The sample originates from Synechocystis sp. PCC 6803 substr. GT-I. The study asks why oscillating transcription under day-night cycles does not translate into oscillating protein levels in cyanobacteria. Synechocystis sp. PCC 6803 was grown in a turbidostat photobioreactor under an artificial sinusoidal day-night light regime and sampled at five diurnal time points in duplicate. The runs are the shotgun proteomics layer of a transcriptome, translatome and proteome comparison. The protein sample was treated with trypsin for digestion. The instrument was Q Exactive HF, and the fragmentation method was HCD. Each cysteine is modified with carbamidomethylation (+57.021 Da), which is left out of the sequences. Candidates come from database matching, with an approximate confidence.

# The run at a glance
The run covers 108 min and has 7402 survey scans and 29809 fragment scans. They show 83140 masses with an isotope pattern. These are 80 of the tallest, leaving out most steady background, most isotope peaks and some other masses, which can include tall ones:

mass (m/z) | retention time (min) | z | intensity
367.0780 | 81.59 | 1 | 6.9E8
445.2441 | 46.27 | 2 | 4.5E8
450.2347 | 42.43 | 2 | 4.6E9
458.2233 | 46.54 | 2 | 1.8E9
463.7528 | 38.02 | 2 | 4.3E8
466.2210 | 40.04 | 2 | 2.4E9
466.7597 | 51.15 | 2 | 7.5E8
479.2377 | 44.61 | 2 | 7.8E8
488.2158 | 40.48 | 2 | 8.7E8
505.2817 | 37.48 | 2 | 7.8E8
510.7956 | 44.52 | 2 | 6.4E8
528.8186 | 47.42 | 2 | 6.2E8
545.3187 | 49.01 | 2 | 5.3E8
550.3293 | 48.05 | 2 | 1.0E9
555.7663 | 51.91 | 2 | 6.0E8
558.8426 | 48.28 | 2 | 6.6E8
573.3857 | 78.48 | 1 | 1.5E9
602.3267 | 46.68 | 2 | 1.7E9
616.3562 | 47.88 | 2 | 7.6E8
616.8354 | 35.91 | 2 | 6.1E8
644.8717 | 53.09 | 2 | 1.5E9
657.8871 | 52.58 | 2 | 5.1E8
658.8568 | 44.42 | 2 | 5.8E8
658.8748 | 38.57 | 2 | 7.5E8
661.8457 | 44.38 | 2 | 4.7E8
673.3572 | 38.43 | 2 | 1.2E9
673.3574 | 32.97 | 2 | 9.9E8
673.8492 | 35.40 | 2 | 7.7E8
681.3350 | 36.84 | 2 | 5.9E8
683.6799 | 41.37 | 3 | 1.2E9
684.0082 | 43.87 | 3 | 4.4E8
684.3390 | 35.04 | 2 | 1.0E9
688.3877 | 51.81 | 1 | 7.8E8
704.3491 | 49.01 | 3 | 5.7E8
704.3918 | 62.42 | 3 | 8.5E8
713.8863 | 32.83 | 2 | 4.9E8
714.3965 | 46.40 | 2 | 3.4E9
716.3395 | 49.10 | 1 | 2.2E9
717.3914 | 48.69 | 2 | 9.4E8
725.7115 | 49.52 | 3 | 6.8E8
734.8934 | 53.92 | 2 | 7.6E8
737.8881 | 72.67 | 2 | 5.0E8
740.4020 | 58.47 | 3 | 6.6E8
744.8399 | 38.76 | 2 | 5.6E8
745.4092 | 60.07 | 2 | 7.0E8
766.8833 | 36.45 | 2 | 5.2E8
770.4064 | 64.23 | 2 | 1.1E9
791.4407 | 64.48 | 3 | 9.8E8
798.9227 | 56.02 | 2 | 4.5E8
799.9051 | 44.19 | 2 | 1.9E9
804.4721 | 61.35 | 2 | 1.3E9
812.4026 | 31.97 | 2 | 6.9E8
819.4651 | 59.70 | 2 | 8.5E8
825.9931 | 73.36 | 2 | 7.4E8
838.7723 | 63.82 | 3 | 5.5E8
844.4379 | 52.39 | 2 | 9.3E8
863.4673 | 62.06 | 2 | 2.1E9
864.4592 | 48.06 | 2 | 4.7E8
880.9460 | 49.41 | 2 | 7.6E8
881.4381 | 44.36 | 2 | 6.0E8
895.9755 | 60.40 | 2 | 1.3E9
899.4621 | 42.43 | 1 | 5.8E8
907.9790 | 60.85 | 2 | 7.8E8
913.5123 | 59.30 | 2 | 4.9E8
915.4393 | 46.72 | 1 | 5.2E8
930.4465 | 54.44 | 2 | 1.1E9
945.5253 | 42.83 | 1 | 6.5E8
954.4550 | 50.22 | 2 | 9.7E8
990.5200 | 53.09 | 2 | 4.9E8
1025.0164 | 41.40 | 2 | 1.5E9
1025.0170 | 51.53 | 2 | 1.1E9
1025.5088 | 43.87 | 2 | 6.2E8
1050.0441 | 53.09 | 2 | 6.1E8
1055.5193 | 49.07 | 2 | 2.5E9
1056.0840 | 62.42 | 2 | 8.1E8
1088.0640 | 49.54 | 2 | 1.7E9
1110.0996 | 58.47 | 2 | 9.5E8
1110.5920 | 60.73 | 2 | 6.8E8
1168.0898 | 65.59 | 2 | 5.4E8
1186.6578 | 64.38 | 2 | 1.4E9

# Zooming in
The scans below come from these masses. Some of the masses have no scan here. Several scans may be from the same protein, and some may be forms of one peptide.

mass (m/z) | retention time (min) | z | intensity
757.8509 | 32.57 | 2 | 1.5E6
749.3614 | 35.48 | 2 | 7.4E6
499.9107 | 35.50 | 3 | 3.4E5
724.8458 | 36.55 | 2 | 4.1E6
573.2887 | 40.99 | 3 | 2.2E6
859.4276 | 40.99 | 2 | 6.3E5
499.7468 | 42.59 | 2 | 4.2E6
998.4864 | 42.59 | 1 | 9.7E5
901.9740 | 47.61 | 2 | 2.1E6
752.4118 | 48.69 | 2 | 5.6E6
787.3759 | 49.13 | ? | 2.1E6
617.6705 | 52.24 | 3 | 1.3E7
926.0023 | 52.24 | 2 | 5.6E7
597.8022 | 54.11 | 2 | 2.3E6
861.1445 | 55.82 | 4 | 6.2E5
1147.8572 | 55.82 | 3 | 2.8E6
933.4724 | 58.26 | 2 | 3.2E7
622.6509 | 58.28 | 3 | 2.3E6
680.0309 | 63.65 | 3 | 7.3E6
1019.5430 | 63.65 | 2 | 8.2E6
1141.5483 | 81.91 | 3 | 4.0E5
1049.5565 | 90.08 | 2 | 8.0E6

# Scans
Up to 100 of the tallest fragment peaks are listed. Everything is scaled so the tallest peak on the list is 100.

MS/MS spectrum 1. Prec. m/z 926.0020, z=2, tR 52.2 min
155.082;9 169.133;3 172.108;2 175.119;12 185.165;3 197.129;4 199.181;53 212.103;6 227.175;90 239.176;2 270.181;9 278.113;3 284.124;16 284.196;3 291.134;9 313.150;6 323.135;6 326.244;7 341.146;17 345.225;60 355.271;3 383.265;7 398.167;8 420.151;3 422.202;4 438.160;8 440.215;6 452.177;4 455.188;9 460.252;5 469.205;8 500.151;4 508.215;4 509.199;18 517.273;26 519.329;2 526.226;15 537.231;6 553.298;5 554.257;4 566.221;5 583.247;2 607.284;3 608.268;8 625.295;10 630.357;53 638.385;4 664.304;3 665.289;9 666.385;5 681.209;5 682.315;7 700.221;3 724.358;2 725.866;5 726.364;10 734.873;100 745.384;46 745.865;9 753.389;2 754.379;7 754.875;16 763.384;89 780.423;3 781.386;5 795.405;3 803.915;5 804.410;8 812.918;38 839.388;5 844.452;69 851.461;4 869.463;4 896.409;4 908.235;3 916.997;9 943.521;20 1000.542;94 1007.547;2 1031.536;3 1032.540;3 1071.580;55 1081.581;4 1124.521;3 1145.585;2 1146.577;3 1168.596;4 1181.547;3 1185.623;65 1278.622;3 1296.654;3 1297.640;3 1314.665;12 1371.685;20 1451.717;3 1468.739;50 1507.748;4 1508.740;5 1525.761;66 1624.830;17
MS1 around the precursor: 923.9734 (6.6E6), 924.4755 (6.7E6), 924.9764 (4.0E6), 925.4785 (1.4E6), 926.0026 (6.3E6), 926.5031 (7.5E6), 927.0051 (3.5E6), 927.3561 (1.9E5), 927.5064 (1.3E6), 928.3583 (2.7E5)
Candidate sequences:
#1 ILVGPGENAGVVDLGDGLR - 99%
Peak assignments:
175.119  y1
345.225  y3
460.252  y4
517.273  y5
630.357  y6
745.384  y7
844.452  y8
943.521  y9
1000.542  y10
1071.580  y11
1185.623  y12
1314.665  y13
1371.685  y14
1468.739  y15
734.873  y15²⁺
1525.761  y16
763.384  y16²⁺
1624.830  y17
812.918  y17²⁺
869.463  y18²⁺
227.175  b2
326.244  b3
383.265  b4
666.385  b7
780.423  b8
851.461  b9
1007.547  b11
1168.596  y12-NH3
1296.654  y13-H2O
1297.640  y13-NH3
1451.717  y15-NH3
725.866  y15-H2O²⁺
726.364  y15-NH3²⁺
1507.748  y16-H2O
1508.740  y16-NH3
754.379  y16-H2O²⁺
754.875  y16-NH3²⁺
803.915  y17-H2O²⁺
804.410  y17-NH3²⁺
519.329  b6-H2O
199.181  a2
355.271  a4
638.385  a7
916.997  p-H2O²⁺
155.082  internal GP
212.103  internal GPG
270.181  internal LVG
284.124  internal PGE
341.146  internal GPGE
398.167  internal PGEN
469.205  internal PGENA
526.226  internal PGENAG

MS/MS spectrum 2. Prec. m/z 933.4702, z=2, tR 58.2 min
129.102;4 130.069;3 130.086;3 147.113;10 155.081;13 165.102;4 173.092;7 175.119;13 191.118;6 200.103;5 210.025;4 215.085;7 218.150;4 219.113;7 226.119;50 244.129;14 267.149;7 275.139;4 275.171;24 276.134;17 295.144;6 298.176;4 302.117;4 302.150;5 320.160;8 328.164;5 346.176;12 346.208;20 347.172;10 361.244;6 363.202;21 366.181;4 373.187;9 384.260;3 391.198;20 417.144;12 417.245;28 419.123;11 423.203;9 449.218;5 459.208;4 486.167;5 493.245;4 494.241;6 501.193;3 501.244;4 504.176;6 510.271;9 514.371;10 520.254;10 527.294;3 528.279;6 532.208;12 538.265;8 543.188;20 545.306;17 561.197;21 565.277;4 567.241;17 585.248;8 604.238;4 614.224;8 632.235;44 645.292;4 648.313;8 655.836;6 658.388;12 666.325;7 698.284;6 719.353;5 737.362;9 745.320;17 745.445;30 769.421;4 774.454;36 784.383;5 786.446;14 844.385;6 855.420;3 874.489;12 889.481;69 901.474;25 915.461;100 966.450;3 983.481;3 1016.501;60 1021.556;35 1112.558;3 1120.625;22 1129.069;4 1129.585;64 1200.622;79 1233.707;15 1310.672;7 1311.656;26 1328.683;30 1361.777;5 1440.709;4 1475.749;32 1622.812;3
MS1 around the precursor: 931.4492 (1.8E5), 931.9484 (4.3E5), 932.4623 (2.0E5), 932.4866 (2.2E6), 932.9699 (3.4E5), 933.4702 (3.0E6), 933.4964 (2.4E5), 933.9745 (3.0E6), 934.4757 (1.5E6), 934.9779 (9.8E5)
Candidate sequences:
#1 ATAFFQALDDQLQAAGAK - 99%
Peak assignments:
147.113  y1
218.150  y2
275.171  y3
346.208  y4
417.245  y5
545.306  y6
658.388  y7
786.446  y8
901.474  y9
1016.501  y10
1129.585  y11
1200.622  y12
1328.683  y13
1475.749  y14
1622.812  y15
173.092  b2
244.129  b3
391.198  b4
538.265  b5
666.325  b6
737.362  b7
129.102  y1-H2O
130.086  y1-NH3
528.279  y6-NH3
769.421  y8-NH3
1112.558  y11-NH3
1310.672  y13-H2O
1311.656  y13-NH3
655.836  y13-H2O²⁺
155.081  b2-H2O
226.119  b3-H2O
373.187  b4-H2O
520.254  b5-H2O
648.313  b6-H2O
719.353  b7-H2O
363.202  a4
510.271  a5
191.118  internal AF-CO
200.103  internal QA
219.113  internal AF
267.149  internal FF-CO
276.134  internal FQ
295.144  internal FF
302.150  internal TAF-H2O
320.160  internal TAF
328.164  internal QAAG
347.172  internal FQA
366.181  internal AFF
423.203  internal FFQ
494.241  internal AFFQ

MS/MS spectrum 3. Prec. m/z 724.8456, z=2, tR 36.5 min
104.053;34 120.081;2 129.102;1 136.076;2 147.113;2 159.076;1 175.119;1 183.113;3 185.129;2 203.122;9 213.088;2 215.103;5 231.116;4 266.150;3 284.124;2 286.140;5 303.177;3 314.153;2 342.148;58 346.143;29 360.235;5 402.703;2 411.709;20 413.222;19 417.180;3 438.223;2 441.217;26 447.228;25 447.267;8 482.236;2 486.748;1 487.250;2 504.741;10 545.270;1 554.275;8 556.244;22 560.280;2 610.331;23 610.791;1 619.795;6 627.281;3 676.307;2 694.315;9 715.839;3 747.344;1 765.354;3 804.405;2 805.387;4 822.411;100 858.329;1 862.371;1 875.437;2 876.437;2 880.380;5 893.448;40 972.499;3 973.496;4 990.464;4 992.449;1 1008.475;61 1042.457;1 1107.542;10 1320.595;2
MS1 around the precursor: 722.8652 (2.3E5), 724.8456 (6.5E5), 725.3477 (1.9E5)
Candidate sequences:
#1 (-17.03)-QVMVDAPDYSGRK - 99%
Peak assignments:
147.113  y1
360.235  y3
447.267  y4
610.331  y5
822.411  y7
411.709  y7²⁺
893.448  y8
447.228  y8²⁺
1008.475  y9
504.741  y9²⁺
1107.542  y10
554.275  y10²⁺
619.795  y11²⁺
342.148  b3
441.217  b4
556.244  b5
627.281  b6
129.102  y1-H2O
804.405  y7-H2O
805.387  y7-NH3
402.703  y7-H2O²⁺
875.437  y8-H2O
438.223  y8-H2O²⁺
990.464  y9-H2O
545.270  y10-H2O²⁺
610.791  y11-H2O²⁺
183.113  a2
314.153  a3
413.222  a4
715.839  p-H2O²⁺
203.122  internal VM-CO
213.088  internal PD
215.103  internal VD
231.116  internal VM
284.124  internal DAP
286.140  internal VDA
346.143  internal MVD
417.180  internal MVDA
676.307  internal PDYSGR
104.053  immonium M
136.076  immonium Y
876.437  y8-H2O isotope

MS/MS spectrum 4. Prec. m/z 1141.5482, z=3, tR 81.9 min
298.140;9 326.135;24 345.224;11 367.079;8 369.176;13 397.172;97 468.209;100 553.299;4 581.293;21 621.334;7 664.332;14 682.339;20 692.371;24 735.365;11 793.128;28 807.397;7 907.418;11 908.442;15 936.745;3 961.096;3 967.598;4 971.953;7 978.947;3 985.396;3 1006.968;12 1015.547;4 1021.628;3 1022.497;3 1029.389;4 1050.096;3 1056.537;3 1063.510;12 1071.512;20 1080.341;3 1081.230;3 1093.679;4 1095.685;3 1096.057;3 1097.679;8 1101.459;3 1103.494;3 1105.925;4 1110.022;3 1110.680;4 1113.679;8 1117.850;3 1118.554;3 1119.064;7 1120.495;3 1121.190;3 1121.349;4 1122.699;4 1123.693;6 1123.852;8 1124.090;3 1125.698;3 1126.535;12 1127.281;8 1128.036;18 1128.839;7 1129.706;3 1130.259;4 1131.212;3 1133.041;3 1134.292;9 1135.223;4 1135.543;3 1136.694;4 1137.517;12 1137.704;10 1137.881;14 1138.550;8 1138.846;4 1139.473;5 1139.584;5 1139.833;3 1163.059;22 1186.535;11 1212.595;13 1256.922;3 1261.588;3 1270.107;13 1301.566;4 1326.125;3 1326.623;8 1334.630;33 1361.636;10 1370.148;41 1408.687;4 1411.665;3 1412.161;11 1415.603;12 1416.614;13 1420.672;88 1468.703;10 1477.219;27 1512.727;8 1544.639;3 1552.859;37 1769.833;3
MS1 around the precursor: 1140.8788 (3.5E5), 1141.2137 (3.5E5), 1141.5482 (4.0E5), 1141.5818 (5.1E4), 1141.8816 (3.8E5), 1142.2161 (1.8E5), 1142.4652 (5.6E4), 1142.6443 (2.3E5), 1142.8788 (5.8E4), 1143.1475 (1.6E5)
Candidate sequences: unidentified

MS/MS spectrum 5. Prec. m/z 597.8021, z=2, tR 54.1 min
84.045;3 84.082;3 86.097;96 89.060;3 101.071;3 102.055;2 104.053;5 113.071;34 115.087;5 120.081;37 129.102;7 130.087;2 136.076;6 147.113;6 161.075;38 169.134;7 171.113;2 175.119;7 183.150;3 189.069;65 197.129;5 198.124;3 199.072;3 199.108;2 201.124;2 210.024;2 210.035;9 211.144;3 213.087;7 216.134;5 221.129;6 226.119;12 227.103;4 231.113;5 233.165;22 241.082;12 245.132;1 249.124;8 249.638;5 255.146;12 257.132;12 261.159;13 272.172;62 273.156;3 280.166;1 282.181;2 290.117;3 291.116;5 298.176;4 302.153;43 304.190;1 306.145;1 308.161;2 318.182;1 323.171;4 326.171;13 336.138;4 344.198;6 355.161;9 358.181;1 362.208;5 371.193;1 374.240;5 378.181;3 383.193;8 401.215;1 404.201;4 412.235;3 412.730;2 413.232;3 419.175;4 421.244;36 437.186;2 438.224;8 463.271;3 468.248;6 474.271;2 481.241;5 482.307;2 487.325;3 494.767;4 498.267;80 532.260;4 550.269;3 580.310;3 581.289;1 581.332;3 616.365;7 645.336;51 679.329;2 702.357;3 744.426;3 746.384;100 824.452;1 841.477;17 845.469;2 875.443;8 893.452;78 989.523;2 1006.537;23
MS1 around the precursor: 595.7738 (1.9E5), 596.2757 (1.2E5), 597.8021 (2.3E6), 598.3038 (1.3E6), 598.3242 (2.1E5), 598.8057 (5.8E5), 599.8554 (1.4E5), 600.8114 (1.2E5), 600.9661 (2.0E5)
Candidate sequences:
#1 GMLFTFPEPR - 99%
Peak assignments:
175.119  y1
272.172  y2
401.215  y3
498.267  y4
645.336  y5
323.171  y5²⁺
746.384  y6
893.452  y7
1006.537  y8
189.069  b2
302.153  b3
550.269  b5
255.146  y2-NH3
481.241  y4-NH3
875.443  y7-H2O
438.224  y7-H2O²⁺
494.767  y8-H2O²⁺
532.260  b5-H2O
679.329  b6-H2O
161.075  a2
199.108  internal PE-CO
221.129  internal FT-CO
227.103  internal PE
231.113  internal FT-H2O
233.165  internal LF-CO
245.132  internal ML
249.124  internal FT
261.159  internal LF
344.198  internal LFT-H2O
362.208  internal LFT
84.045  immonium E-H2O
86.097  immonium L/I
102.055  immonium E
104.053  immonium M
120.081  immonium F

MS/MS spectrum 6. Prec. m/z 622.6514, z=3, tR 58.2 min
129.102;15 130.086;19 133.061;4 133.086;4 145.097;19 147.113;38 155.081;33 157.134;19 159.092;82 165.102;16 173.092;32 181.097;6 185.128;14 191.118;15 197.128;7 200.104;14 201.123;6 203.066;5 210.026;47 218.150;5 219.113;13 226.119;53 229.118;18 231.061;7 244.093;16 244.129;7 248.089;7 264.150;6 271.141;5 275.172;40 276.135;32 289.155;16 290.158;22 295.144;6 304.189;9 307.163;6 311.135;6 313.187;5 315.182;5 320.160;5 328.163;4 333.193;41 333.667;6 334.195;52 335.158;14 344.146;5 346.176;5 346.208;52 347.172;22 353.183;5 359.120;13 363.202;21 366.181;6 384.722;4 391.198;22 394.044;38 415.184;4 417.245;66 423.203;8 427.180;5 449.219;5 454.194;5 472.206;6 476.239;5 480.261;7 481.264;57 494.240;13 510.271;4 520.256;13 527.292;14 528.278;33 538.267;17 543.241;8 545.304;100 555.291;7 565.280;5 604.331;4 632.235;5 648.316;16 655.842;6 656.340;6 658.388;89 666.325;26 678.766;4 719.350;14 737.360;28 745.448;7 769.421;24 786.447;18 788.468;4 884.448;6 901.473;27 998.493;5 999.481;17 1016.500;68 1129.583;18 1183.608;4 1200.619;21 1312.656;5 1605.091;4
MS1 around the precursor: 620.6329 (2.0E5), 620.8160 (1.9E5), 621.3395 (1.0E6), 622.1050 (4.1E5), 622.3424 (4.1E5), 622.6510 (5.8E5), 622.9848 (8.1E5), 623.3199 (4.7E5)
Same neutral mass as scan 2, at another charge and at about the same time. Recurring here: scan 2's y5, y6, y7, y8, y9, y10, y11 and y12.
Candidate sequences:
#1 ATAFFQALDDQLQAAGAK - 99%
Peak assignments:
147.113  y1
218.150  y2
275.172  y3
346.208  y4
417.245  y5
545.304  y6
658.388  y7
786.447  y8
901.473  y9
1016.500  y10
1129.583  y11
1200.619  y12
173.092  b2
244.129  b3
391.198  b4
538.267  b5
666.325  b6
737.360  b7
129.102  y1-H2O
130.086  y1-NH3
201.123  y2-NH3
528.278  y6-NH3
769.421  y8-NH3
884.448  y9-NH3
998.493  y10-H2O
999.481  y10-NH3
655.842  y13-H2O²⁺
155.081  b2-H2O
226.119  b3-H2O
520.256  b5-H2O
648.316  b6-H2O
719.350  b7-H2O
145.097  a2
363.202  a4
510.271  a5
157.134  internal AL-CO
185.128  internal AL
191.118  internal AF-CO
200.104  internal QA
203.066  internal DD-CO
219.113  internal AF
229.118  internal LD
231.061  internal DD
244.093  internal DQ
271.141  internal QAA
276.135  internal FQ
295.144  internal FF
313.187  internal QAL
320.160  internal TAF
328.163  internal QAAG
344.146  internal LDD
347.172  internal FQA
359.120  internal DDQ
366.181  internal AFF
415.184  internal ALDD
423.203  internal FFQ
472.206  internal LDDQ
494.240  internal AFFQ
656.340  y13-H2O²⁺ isotope

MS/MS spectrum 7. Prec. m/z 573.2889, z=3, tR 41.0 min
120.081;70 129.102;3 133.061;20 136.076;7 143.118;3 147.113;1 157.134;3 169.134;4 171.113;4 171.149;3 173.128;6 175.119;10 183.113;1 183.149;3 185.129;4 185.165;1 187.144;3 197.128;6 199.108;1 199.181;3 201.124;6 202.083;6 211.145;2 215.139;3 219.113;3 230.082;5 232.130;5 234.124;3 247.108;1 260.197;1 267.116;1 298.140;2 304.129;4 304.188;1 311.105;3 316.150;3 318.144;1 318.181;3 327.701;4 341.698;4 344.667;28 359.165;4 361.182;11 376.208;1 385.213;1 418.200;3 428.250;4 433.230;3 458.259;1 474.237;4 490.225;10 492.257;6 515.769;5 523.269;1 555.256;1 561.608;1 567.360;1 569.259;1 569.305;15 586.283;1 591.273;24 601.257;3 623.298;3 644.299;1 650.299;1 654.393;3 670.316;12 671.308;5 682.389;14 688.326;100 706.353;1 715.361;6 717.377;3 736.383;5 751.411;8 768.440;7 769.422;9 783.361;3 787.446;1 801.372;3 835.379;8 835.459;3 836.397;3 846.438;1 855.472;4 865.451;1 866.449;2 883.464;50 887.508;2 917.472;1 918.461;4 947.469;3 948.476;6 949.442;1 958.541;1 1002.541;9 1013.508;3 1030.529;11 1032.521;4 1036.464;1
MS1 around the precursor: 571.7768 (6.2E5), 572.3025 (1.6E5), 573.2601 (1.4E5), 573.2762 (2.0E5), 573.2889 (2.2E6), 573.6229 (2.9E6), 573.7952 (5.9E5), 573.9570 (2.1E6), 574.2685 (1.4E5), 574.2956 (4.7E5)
Candidate sequences:
#1 N(+0.98)SRPLLSNFPTEGER - 90%
Peak assignments:
175.119  y1
361.182  y3
490.225  y4
591.273  y5
688.326  y6
344.667  y6²⁺
418.200  y7²⁺
949.442  y8
1036.464  y9
359.165  b3
569.305  b5
682.389  b6
341.698  b6²⁺
769.422  b7
385.213  b7²⁺
883.464  b8
1030.529  b9
515.769  b9²⁺
670.316  y6-H2O
751.411  b7-H2O
376.208  b7-H2O²⁺
865.451  b8-H2O
433.230  b8-H2O²⁺
1013.508  b9-NH3
654.393  a6
855.472  a8
1002.541  a9
171.113  internal PT-CO
173.128  internal LS-CO
183.113  internal LS-H2O
183.149  internal PL-CO
199.108  internal PT
201.124  internal LS
202.083  internal SN
211.145  internal PL
428.250  internal LLSN
120.081  immonium F

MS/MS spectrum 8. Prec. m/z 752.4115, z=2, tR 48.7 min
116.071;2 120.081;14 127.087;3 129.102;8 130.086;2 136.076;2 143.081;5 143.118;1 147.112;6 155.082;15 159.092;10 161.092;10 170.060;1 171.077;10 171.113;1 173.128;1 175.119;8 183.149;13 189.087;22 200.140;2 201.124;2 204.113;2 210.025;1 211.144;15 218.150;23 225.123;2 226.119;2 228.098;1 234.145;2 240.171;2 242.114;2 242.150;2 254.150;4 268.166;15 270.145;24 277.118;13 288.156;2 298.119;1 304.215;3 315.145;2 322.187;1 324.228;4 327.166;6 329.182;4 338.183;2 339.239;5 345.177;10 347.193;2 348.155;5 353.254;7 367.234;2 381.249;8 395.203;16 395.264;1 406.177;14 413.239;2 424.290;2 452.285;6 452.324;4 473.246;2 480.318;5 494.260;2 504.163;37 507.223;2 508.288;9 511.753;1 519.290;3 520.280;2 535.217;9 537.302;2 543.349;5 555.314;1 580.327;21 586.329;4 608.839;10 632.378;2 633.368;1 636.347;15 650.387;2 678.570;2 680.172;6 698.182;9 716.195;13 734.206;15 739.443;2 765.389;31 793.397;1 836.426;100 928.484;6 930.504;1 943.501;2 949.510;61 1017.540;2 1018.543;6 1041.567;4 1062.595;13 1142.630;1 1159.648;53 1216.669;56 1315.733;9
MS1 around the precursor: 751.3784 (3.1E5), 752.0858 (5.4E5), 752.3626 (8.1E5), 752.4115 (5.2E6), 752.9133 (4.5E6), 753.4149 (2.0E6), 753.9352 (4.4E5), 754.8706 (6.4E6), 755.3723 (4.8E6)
Candidate sequences:
#1 STVGPLLAEQLGYR - 99%
Peak assignments:
175.119  y1
338.183  y2
395.203  y3
508.288  y4
636.347  y5
765.389  y6
836.426  y7
949.510  y8
1062.595  y9
1159.648  y10
580.327  y10²⁺
1216.669  y11
608.839  y11²⁺
1315.733  y12
189.087  b2
288.156  b3
345.177  b4
555.314  b6
1142.630  y10-NH3
171.077  b2-H2O
270.145  b3-H2O
327.166  b4-H2O
537.302  b6-H2O
650.387  b7-H2O
161.092  a2
127.087  internal GP-CO
143.118  internal LG-CO
155.082  internal GP
171.113  internal LG
173.128  internal TV-CO
183.149  internal PL-CO
201.124  internal TV
211.144  internal PL
242.150  internal QL
254.150  internal VGP
268.166  internal GPL
324.228  internal PLL
367.234  internal VGPL
381.249  internal GPLL
395.264  internal PLLA
136.076  immonium Y

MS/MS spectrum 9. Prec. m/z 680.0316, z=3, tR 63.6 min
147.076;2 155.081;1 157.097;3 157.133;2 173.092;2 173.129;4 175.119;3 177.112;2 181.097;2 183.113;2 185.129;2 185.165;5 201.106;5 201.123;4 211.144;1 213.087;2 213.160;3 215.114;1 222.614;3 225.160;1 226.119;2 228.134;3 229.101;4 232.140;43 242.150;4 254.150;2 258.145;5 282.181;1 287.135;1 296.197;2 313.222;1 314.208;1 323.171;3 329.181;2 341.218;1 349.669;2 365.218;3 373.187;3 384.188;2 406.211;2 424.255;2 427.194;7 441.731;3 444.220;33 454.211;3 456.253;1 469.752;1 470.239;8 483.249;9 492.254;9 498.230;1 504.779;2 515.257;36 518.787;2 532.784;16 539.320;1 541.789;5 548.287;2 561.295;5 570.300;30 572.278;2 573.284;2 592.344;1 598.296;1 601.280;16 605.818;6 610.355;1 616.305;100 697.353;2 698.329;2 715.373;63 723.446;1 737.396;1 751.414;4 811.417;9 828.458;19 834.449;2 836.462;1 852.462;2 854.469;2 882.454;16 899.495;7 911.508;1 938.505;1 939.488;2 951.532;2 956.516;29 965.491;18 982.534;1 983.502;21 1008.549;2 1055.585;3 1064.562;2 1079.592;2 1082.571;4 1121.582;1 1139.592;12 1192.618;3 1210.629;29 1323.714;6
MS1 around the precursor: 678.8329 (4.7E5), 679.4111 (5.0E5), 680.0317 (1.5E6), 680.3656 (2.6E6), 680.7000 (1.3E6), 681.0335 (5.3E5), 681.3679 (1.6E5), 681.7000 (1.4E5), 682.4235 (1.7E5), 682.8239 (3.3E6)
Candidate sequences:
#1 MPPQFPLATVGALVTAPDGR - 85%
#2 PMPQFPLATVGALVTAPDGR - 15%
These differ by one swap of neighbours.
Peak assignments for the leading candidate:
175.119  y1
232.140  y2
444.220  y4
222.614  y4²⁺
515.257  y5
616.305  y6
715.373  y7
828.458  y8
899.495  y9
956.516  y10
1055.585  y11
229.101  b2
454.211  b4
601.280  b5
698.329  b6
811.417  b7
882.454  b8
983.502  b9
1082.571  b10
1139.592  b11
1210.629  b12
1323.714  b13
215.114  y2-NH3
427.194  y4-NH3
498.230  y5-NH3
598.296  y6-H2O
938.505  y10-H2O
939.488  y10-NH3
469.752  y10-H2O²⁺
965.491  b9-H2O
1064.562  b10-H2O
1121.582  b11-H2O
1192.618  b12-H2O
201.106  a2
573.284  a5
155.081  internal AT-H2O
157.097  internal VG
157.133  internal LA-CO
173.092  internal AT
173.129  internal TV-CO
183.113  internal TV-H2O
185.129  internal LA
185.165  internal LV-CO
201.123  internal TV
211.144  internal PL
213.087  internal PD
213.160  internal LV
226.119  internal PQ
228.134  internal VGA
242.150  internal GAL
258.145  internal TVG
282.181  internal PLA
296.197  internal LVT-H2O
314.208  internal LVT
323.171  internal PPQ
329.181  internal ATVG
341.218  internal VGAL
373.187  internal PQF
470.239  internal PPQF
539.320  internal PLATVG

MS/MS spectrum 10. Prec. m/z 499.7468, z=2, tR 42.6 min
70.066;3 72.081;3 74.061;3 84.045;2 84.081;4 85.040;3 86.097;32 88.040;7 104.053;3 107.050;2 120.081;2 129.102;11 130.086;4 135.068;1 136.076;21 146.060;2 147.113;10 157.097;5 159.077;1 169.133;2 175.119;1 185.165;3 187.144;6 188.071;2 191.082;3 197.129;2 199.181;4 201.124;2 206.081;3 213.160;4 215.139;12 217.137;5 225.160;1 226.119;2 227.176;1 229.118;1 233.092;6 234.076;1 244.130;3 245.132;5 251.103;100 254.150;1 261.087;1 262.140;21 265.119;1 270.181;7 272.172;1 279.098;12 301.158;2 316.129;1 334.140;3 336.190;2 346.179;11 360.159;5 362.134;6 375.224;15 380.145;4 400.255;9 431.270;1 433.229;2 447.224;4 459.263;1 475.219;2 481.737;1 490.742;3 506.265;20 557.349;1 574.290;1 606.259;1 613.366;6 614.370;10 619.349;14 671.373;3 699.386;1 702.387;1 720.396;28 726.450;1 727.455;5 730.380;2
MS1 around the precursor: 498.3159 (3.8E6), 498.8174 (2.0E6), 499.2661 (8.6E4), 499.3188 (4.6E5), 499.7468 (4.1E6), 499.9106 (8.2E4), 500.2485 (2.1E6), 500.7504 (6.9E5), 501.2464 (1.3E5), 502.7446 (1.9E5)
Candidate sequences:
#1 DYTLMIDK - 99%
Peak assignments:
147.113  y1
262.140  y2
375.224  y3
506.265  y4
619.349  y5
720.396  y6
279.098  b2
380.145  b3
129.102  y1-H2O
130.086  y1-NH3
244.130  y2-H2O
702.387  y6-H2O
433.229  y7-H2O²⁺
261.087  b2-H2O
362.134  b3-H2O
475.219  b4-H2O
606.259  b5-H2O
88.040  a1
251.103  a2
490.742  p-H2O²⁺
187.144  internal TL-CO
197.129  internal TL-H2O
201.124  internal ID-CO
215.139  internal TL
217.137  internal LM-CO
229.118  internal ID
245.132  internal LM
265.119  internal YT
346.179  internal TLM
360.159  internal MID
459.263  internal TLMI
74.061  immonium T
84.081  immonium K-NH3
86.097  immonium L/I
104.053  immonium M
136.076  immonium Y

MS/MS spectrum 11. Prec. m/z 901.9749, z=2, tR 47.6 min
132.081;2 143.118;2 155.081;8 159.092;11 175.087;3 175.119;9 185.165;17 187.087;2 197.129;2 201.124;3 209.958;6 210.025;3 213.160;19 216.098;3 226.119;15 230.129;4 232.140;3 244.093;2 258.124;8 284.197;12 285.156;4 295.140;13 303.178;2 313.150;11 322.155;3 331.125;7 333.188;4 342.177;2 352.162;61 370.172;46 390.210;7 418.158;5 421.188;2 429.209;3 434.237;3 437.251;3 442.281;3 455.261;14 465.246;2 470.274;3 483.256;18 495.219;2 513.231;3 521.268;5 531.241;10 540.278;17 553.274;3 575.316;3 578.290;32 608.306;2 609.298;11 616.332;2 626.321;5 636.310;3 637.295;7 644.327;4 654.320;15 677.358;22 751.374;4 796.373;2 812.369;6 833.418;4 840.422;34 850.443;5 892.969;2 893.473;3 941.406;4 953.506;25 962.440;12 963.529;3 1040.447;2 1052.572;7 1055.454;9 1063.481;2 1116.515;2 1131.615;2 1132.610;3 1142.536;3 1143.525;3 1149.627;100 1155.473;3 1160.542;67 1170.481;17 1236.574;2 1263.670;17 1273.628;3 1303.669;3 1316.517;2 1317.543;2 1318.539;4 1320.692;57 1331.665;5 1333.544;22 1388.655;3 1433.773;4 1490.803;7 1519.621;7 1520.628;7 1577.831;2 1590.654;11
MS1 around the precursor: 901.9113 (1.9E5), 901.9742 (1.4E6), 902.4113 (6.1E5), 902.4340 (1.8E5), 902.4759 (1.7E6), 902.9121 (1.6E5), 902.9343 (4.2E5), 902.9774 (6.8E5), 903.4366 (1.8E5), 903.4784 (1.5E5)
Candidate sequences:
#1 (+26.02)-AGASGIGNPVLYVGSTTGR - 90%
Peak assignments:
175.119  y1
232.140  y2
333.188  y3
434.237  y4
521.268  y5
578.290  y6
677.358  y7
840.422  y8
953.506  y9
1052.572  y10
1149.627  y11
575.316  y11²⁺
1263.670  y12
1320.692  y13
1433.773  y14
1490.803  y15
1577.831  y16
155.081  b2
226.119  b3
313.150  b4
370.172  b5
483.256  b6
540.278  b7
654.320  b8
751.374  b9
850.443  b10
963.529  b11
1131.615  y11-H2O
1132.610  y11-NH3
1303.669  y13-NH3
295.140  b4-H2O
352.162  b5-H2O
465.246  b6-H2O
636.310  b8-H2O
637.295  b8-NH3
833.418  b10-NH3
285.156  a4
342.177  a5
455.261  a6
892.969  p-H2O²⁺
185.165  internal VL-CO
197.129  internal PV
213.160  internal VL
216.098  internal GAS
893.473  p-H2O²⁺ isotope

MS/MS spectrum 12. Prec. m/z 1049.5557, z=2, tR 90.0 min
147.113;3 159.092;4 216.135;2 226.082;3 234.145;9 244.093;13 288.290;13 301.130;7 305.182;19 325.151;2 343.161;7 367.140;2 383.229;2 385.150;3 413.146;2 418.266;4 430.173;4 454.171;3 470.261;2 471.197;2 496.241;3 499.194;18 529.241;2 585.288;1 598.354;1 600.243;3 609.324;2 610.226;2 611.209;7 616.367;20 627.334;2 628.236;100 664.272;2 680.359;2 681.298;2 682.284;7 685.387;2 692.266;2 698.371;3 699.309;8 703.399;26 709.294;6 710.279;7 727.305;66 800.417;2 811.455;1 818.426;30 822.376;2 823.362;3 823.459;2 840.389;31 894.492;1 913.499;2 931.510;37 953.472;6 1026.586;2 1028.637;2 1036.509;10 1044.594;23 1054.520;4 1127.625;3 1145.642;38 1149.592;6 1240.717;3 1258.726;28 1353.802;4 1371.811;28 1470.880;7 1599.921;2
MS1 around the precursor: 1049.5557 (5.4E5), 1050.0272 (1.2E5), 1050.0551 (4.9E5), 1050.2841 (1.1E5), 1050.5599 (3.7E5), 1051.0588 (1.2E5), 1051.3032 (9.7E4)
Candidate sequences:
#1 (-17.03)-QSWNEVLLTLLDSPTIASK - 99%
Peak assignments:
147.113  y1
234.145  y2
305.182  y3
418.266  y4
616.367  y6
703.399  y7
818.426  y8
931.510  y9
1044.594  y10
1145.642  y11
1258.726  y12
1371.811  y13
1470.880  y14
1599.921  y15
385.150  b3
499.194  b4
628.236  b5
727.305  b6
840.389  b7
953.472  b8
1054.520  b9
216.135  y2-H2O
598.354  y6-H2O
685.387  y7-H2O
800.417  y8-H2O
913.499  y9-H2O
1026.586  y10-H2O
1127.625  y11-H2O
1240.717  y12-H2O
1353.802  y13-H2O
367.140  b3-H2O
610.226  b5-H2O
611.209  b5-NH3
709.294  b6-H2O
710.279  b6-NH3
822.376  b7-H2O
823.362  b7-NH3
1036.509  b9-H2O
1149.592  b10-H2O
471.197  a4
600.243  a5
699.309  a6
226.082  internal NE-H2O
244.093  internal NE
301.130  internal WN
325.151  internal NEV-H2O
343.161  internal NEV
383.229  internal PTIA
430.173  internal WNE
470.261  internal PTIAS
529.241  internal WNEV
159.092  immonium W

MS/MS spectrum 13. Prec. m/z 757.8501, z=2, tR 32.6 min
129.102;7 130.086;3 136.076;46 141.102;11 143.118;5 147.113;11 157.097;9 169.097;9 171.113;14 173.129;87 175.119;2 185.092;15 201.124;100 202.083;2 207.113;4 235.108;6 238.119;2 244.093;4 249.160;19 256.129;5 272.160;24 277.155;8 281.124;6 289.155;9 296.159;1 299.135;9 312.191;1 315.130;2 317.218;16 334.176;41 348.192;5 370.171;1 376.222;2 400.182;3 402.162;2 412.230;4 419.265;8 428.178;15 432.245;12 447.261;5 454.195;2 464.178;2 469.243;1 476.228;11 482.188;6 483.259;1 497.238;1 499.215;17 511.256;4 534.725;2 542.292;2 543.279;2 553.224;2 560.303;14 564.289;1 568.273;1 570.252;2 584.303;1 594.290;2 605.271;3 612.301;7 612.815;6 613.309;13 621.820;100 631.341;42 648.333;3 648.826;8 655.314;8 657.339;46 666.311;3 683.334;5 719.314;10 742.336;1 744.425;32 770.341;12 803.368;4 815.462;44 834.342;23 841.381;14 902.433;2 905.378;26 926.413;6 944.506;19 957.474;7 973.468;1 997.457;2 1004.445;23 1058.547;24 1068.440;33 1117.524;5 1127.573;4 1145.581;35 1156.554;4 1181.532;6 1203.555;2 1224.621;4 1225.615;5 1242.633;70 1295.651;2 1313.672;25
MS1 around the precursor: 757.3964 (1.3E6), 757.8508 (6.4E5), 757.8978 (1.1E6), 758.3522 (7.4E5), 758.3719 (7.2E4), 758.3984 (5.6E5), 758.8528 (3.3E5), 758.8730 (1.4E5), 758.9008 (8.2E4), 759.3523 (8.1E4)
Candidate sequences:
#1 VAYIYAN(+0.98)NEPM(+15.99)GR - 95%
Peak assignments:
175.119  y1
476.228  y4
605.271  y5
719.314  y6
834.342  y7
905.378  y8
1068.440  y9
534.725  y9²⁺
1181.532  y10
171.113  b2
334.176  b3
447.261  b4
412.230  y4-CH4SO
655.314  y6-CH4SO
770.341  y7-CH4SO
841.381  y8-CH4SO
1004.445  y9-CH4SO
1117.524  y10-CH4SO
143.118  a2
419.265  a4
136.076  immonium Y

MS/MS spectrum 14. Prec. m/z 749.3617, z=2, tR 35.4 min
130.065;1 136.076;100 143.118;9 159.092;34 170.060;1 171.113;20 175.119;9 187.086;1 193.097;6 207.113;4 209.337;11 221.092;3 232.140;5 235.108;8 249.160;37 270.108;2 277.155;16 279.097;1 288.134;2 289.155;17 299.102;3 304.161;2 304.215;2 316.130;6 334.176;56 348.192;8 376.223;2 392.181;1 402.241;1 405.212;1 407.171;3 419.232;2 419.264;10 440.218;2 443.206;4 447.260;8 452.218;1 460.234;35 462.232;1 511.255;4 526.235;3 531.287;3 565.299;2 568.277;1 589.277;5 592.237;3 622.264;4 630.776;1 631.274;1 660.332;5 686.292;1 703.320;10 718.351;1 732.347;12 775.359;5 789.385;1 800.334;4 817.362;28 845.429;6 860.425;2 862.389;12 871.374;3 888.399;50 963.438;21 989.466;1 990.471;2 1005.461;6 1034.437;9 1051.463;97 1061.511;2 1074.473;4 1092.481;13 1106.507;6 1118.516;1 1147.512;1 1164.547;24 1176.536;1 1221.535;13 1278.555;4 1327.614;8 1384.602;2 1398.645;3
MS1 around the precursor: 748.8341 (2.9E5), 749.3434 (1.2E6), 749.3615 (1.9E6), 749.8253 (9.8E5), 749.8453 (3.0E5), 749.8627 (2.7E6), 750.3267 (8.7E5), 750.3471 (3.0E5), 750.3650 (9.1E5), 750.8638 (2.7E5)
Relative to scan 13, this peptide measures about 16.98 Da lighter. Shared peaks include scan 13's b2, b3, b4 and y1. Moved by the same mass, divided by the ion's charge: that scan's y7 to 817.362, y8 to 888.399, y9 to 1051.463, y9²⁺ to 526.235, y10 to 1164.547.
Candidate sequences:
#1 VAYIYANNEPMGR - 99%
Peak assignments:
175.119  y1
232.140  y2
460.234  y4
589.277  y5
703.320  y6
817.362  y7
888.399  y8
1051.463  y9
526.235  y9²⁺
1164.547  y10
1327.614  y11
1398.645  y12
171.113  b2
334.176  b3
447.260  b4
443.206  y4-NH3
686.292  y6-NH3
800.334  y7-NH3
871.374  y8-NH3
1034.437  y9-NH3
1147.512  y10-NH3
1118.516  b10-NH3
143.118  a2
419.264  a4
207.113  internal AY-CO
235.108  internal AY
249.160  internal YI-CO
277.155  internal YI
348.192  internal AYI
440.218  internal YIY
462.232  internal IYAN
511.255  internal AYIY
136.076  immonium Y

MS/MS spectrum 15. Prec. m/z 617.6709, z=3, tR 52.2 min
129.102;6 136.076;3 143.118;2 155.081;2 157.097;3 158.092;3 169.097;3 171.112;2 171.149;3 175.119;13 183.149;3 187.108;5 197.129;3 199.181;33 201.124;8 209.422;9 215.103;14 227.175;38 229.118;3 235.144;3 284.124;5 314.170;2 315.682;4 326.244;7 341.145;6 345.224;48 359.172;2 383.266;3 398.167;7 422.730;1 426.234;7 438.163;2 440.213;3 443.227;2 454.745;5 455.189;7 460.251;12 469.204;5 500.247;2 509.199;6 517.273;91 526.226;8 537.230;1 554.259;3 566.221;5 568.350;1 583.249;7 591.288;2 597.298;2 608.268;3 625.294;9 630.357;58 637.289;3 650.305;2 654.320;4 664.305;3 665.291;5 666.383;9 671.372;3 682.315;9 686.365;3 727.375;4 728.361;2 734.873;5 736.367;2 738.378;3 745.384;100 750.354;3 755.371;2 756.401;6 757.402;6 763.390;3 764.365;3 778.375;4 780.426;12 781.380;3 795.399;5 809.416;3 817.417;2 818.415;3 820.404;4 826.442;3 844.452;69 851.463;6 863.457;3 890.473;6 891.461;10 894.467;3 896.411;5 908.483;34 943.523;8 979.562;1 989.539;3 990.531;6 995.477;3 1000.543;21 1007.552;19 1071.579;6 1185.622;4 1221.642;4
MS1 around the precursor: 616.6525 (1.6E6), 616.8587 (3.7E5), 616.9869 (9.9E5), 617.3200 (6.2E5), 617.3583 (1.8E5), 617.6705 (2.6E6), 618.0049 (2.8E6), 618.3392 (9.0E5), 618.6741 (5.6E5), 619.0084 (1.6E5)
Same neutral mass as scan 1, at another charge and at about the same time. The peaks in common include that scan's y7, y8, y9, y10, y11, y12, y15²⁺ and y16²⁺.
Candidate sequences:
#1 ILVGPGENAGVVDLGDGLR - 99%
Peak assignments:
175.119  y1
345.224  y3
460.251  y4
517.273  y5
630.357  y6
315.682  y6²⁺
745.384  y7
844.452  y8
422.730  y8²⁺
943.523  y9
1000.543  y10
1071.579  y11
1185.622  y12
734.873  y15²⁺
763.390  y16²⁺
227.175  b2
326.244  b3
383.266  b4
666.383  b7
780.426  b8
851.463  b9
908.483  b10
1007.552  b11
1221.642  b13
158.092  y1-NH3
443.227  y4-NH3
500.247  y5-NH3
727.375  y7-H2O
728.361  y7-NH3
826.442  y8-H2O
890.473  b10-H2O
891.461  b10-NH3
989.539  b11-H2O
990.531  b11-NH3
199.181  a2
979.562  a11
129.102  internal VG-CO
143.118  internal LG-CO
155.081  internal GP
157.097  internal VG
171.112  internal LG
187.108  internal VD-CO
201.124  internal DL-CO
215.103  internal VD
229.118  internal DL
284.124  internal PGE
314.170  internal VVD
341.145  internal GPGE
398.167  internal PGEN
469.204  internal PGENA
526.226  internal PGENAG

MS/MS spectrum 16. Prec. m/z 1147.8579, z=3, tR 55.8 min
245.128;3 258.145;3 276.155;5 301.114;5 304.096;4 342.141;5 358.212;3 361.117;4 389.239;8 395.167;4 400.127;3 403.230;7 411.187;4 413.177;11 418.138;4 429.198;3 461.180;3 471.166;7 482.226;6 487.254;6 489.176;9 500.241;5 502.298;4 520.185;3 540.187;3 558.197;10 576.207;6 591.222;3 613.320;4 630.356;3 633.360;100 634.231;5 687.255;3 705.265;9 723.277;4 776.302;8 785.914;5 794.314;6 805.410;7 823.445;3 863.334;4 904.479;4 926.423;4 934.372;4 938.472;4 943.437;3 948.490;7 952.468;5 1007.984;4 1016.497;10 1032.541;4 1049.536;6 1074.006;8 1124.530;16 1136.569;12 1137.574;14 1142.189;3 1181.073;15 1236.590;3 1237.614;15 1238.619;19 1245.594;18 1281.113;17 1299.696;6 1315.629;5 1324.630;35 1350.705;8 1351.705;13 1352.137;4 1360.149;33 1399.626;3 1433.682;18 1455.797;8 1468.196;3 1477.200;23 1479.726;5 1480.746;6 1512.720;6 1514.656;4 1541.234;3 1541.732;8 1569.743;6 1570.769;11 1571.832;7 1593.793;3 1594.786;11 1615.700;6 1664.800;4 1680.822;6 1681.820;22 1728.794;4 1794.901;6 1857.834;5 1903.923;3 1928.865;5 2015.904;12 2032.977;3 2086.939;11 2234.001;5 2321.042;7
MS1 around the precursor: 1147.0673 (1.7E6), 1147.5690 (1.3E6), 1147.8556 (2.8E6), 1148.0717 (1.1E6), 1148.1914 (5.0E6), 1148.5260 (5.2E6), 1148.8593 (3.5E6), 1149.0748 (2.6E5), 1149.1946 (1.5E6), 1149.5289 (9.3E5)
Candidate sequences:
#1 DGMGGASFASAELTDQSMDDRPAVQVGDPFLEK - 99%
Peak assignments:
276.155  y2
389.239  y3
633.360  y5
805.410  y7
904.479  y8
1032.541  y9
1299.696  y12
1455.797  y13
785.914  y14²⁺
1903.923  y17
952.468  y17²⁺
1016.497  y18²⁺
1074.006  y19²⁺
1124.530  y20²⁺
1181.073  y21²⁺
1245.594  y22²⁺
1281.113  y23²⁺
1324.630  y24²⁺
1360.149  y25²⁺
1433.682  y26²⁺
1477.200  y27²⁺
1512.720  y28²⁺
1541.234  y29²⁺
1569.743  y30²⁺
304.096  b3
361.117  b4
418.138  b5
489.176  b6
576.207  b7
723.277  b8
794.314  b9
258.145  y2-H2O
1007.984  y18-NH3²⁺
1236.590  y22-H2O²⁺
1315.629  y24-H2O²⁺
1468.196  y27-H2O²⁺
400.127  b5-H2O
471.166  b6-H2O
558.197  b7-H2O
705.265  b8-H2O
776.302  b9-H2O
863.334  b10-H2O
934.372  b11-H2O
461.180  a6
1142.189  p-NH3³⁺
245.128  internal PF
358.212  internal PFL
487.254  internal PFLE
1541.732  y29²⁺ isotope
Probably mixed in: ELADALSNELTSTGNFQVVER (2+), giving y3 403.230, b4 429.198, y4 502.298, b6 613.320, y5 630.356, b9 943.437, y8 948.490, y9 1049.536, y10 1136.569, y11 1237.614, y12 1350.705, y14 1593.793, y15 1680.822

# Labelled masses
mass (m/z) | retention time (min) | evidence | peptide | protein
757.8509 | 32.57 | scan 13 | VAYIYAN(+0.98)NEPM(+15.99)GR | Slr0645 protein (Q55727)
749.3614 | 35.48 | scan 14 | VAYIYANNEPMGR | Slr0645 protein (Q55727)
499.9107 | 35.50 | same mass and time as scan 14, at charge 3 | VAYIYANNEPMGR | Slr0645 protein (Q55727)
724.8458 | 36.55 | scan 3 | (-17.03)-QVMVDAPDYSGRK | ftsH2
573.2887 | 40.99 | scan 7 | N(+0.98)SRPLLSNFPTEGER | purL
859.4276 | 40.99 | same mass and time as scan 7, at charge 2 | N(+0.98)SRPLLSNFPTEGER | purL
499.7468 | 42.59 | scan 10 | DYTLMIDK | Slr0645 protein (Q55727)
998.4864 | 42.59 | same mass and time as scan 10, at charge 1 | DYTLMIDK | Slr0645 protein (Q55727)
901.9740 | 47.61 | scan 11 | (+26.02)-AGASGIGNPVLYVGSTTGR | purL
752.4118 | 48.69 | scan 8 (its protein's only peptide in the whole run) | STVGPLLAEQLGYR | aroK (rests on one peptide)
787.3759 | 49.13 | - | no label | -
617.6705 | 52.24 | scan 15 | ILVGPGENAGVVDLGDGLR | purL
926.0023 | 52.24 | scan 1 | ILVGPGENAGVVDLGDGLR | purL
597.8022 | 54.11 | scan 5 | GMLFTFPEPR | Slr1236 protein (P73483)
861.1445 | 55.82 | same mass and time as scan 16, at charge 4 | DGMGGASFASAELTDQSMDDRPAVQVGDPFLEK | purL
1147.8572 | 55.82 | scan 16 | DGMGGASFASAELTDQSMDDRPAVQVGDPFLEK | purL
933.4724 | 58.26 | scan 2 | ATAFFQALDDQLQAAGAK | Slr0645 protein (Q55727)
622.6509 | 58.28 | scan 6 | ATAFFQALDDQLQAAGAK | Slr0645 protein (Q55727)
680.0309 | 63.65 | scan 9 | MPPQFPLATVGALVTAPDGR | Sll1537 protein (P74341)
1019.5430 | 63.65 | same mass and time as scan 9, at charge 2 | MPPQFPLATVGALVTAPDGR | Sll1537 protein (P74341)
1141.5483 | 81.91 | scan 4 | no label | -
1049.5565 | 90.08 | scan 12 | (-17.03)-QSWNEVLLTLLDSPTIASK | purL

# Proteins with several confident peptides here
- Scans 1, 7, 11, 12, 15 and 16: 5 peptides of Phosphoribosylformylglycinamidine synthase subunit PurL (purL, P72644). These scans cover residues 51-84, 194-245 and 411-429 of its 768 residues.
- Scans 2, 6, 10, 13 and 14: 3 peptides of Slr0645 protein (slr0645, Q55727). These scans cover residues 11-18, 76-88 and 162-179 of its 206 residues.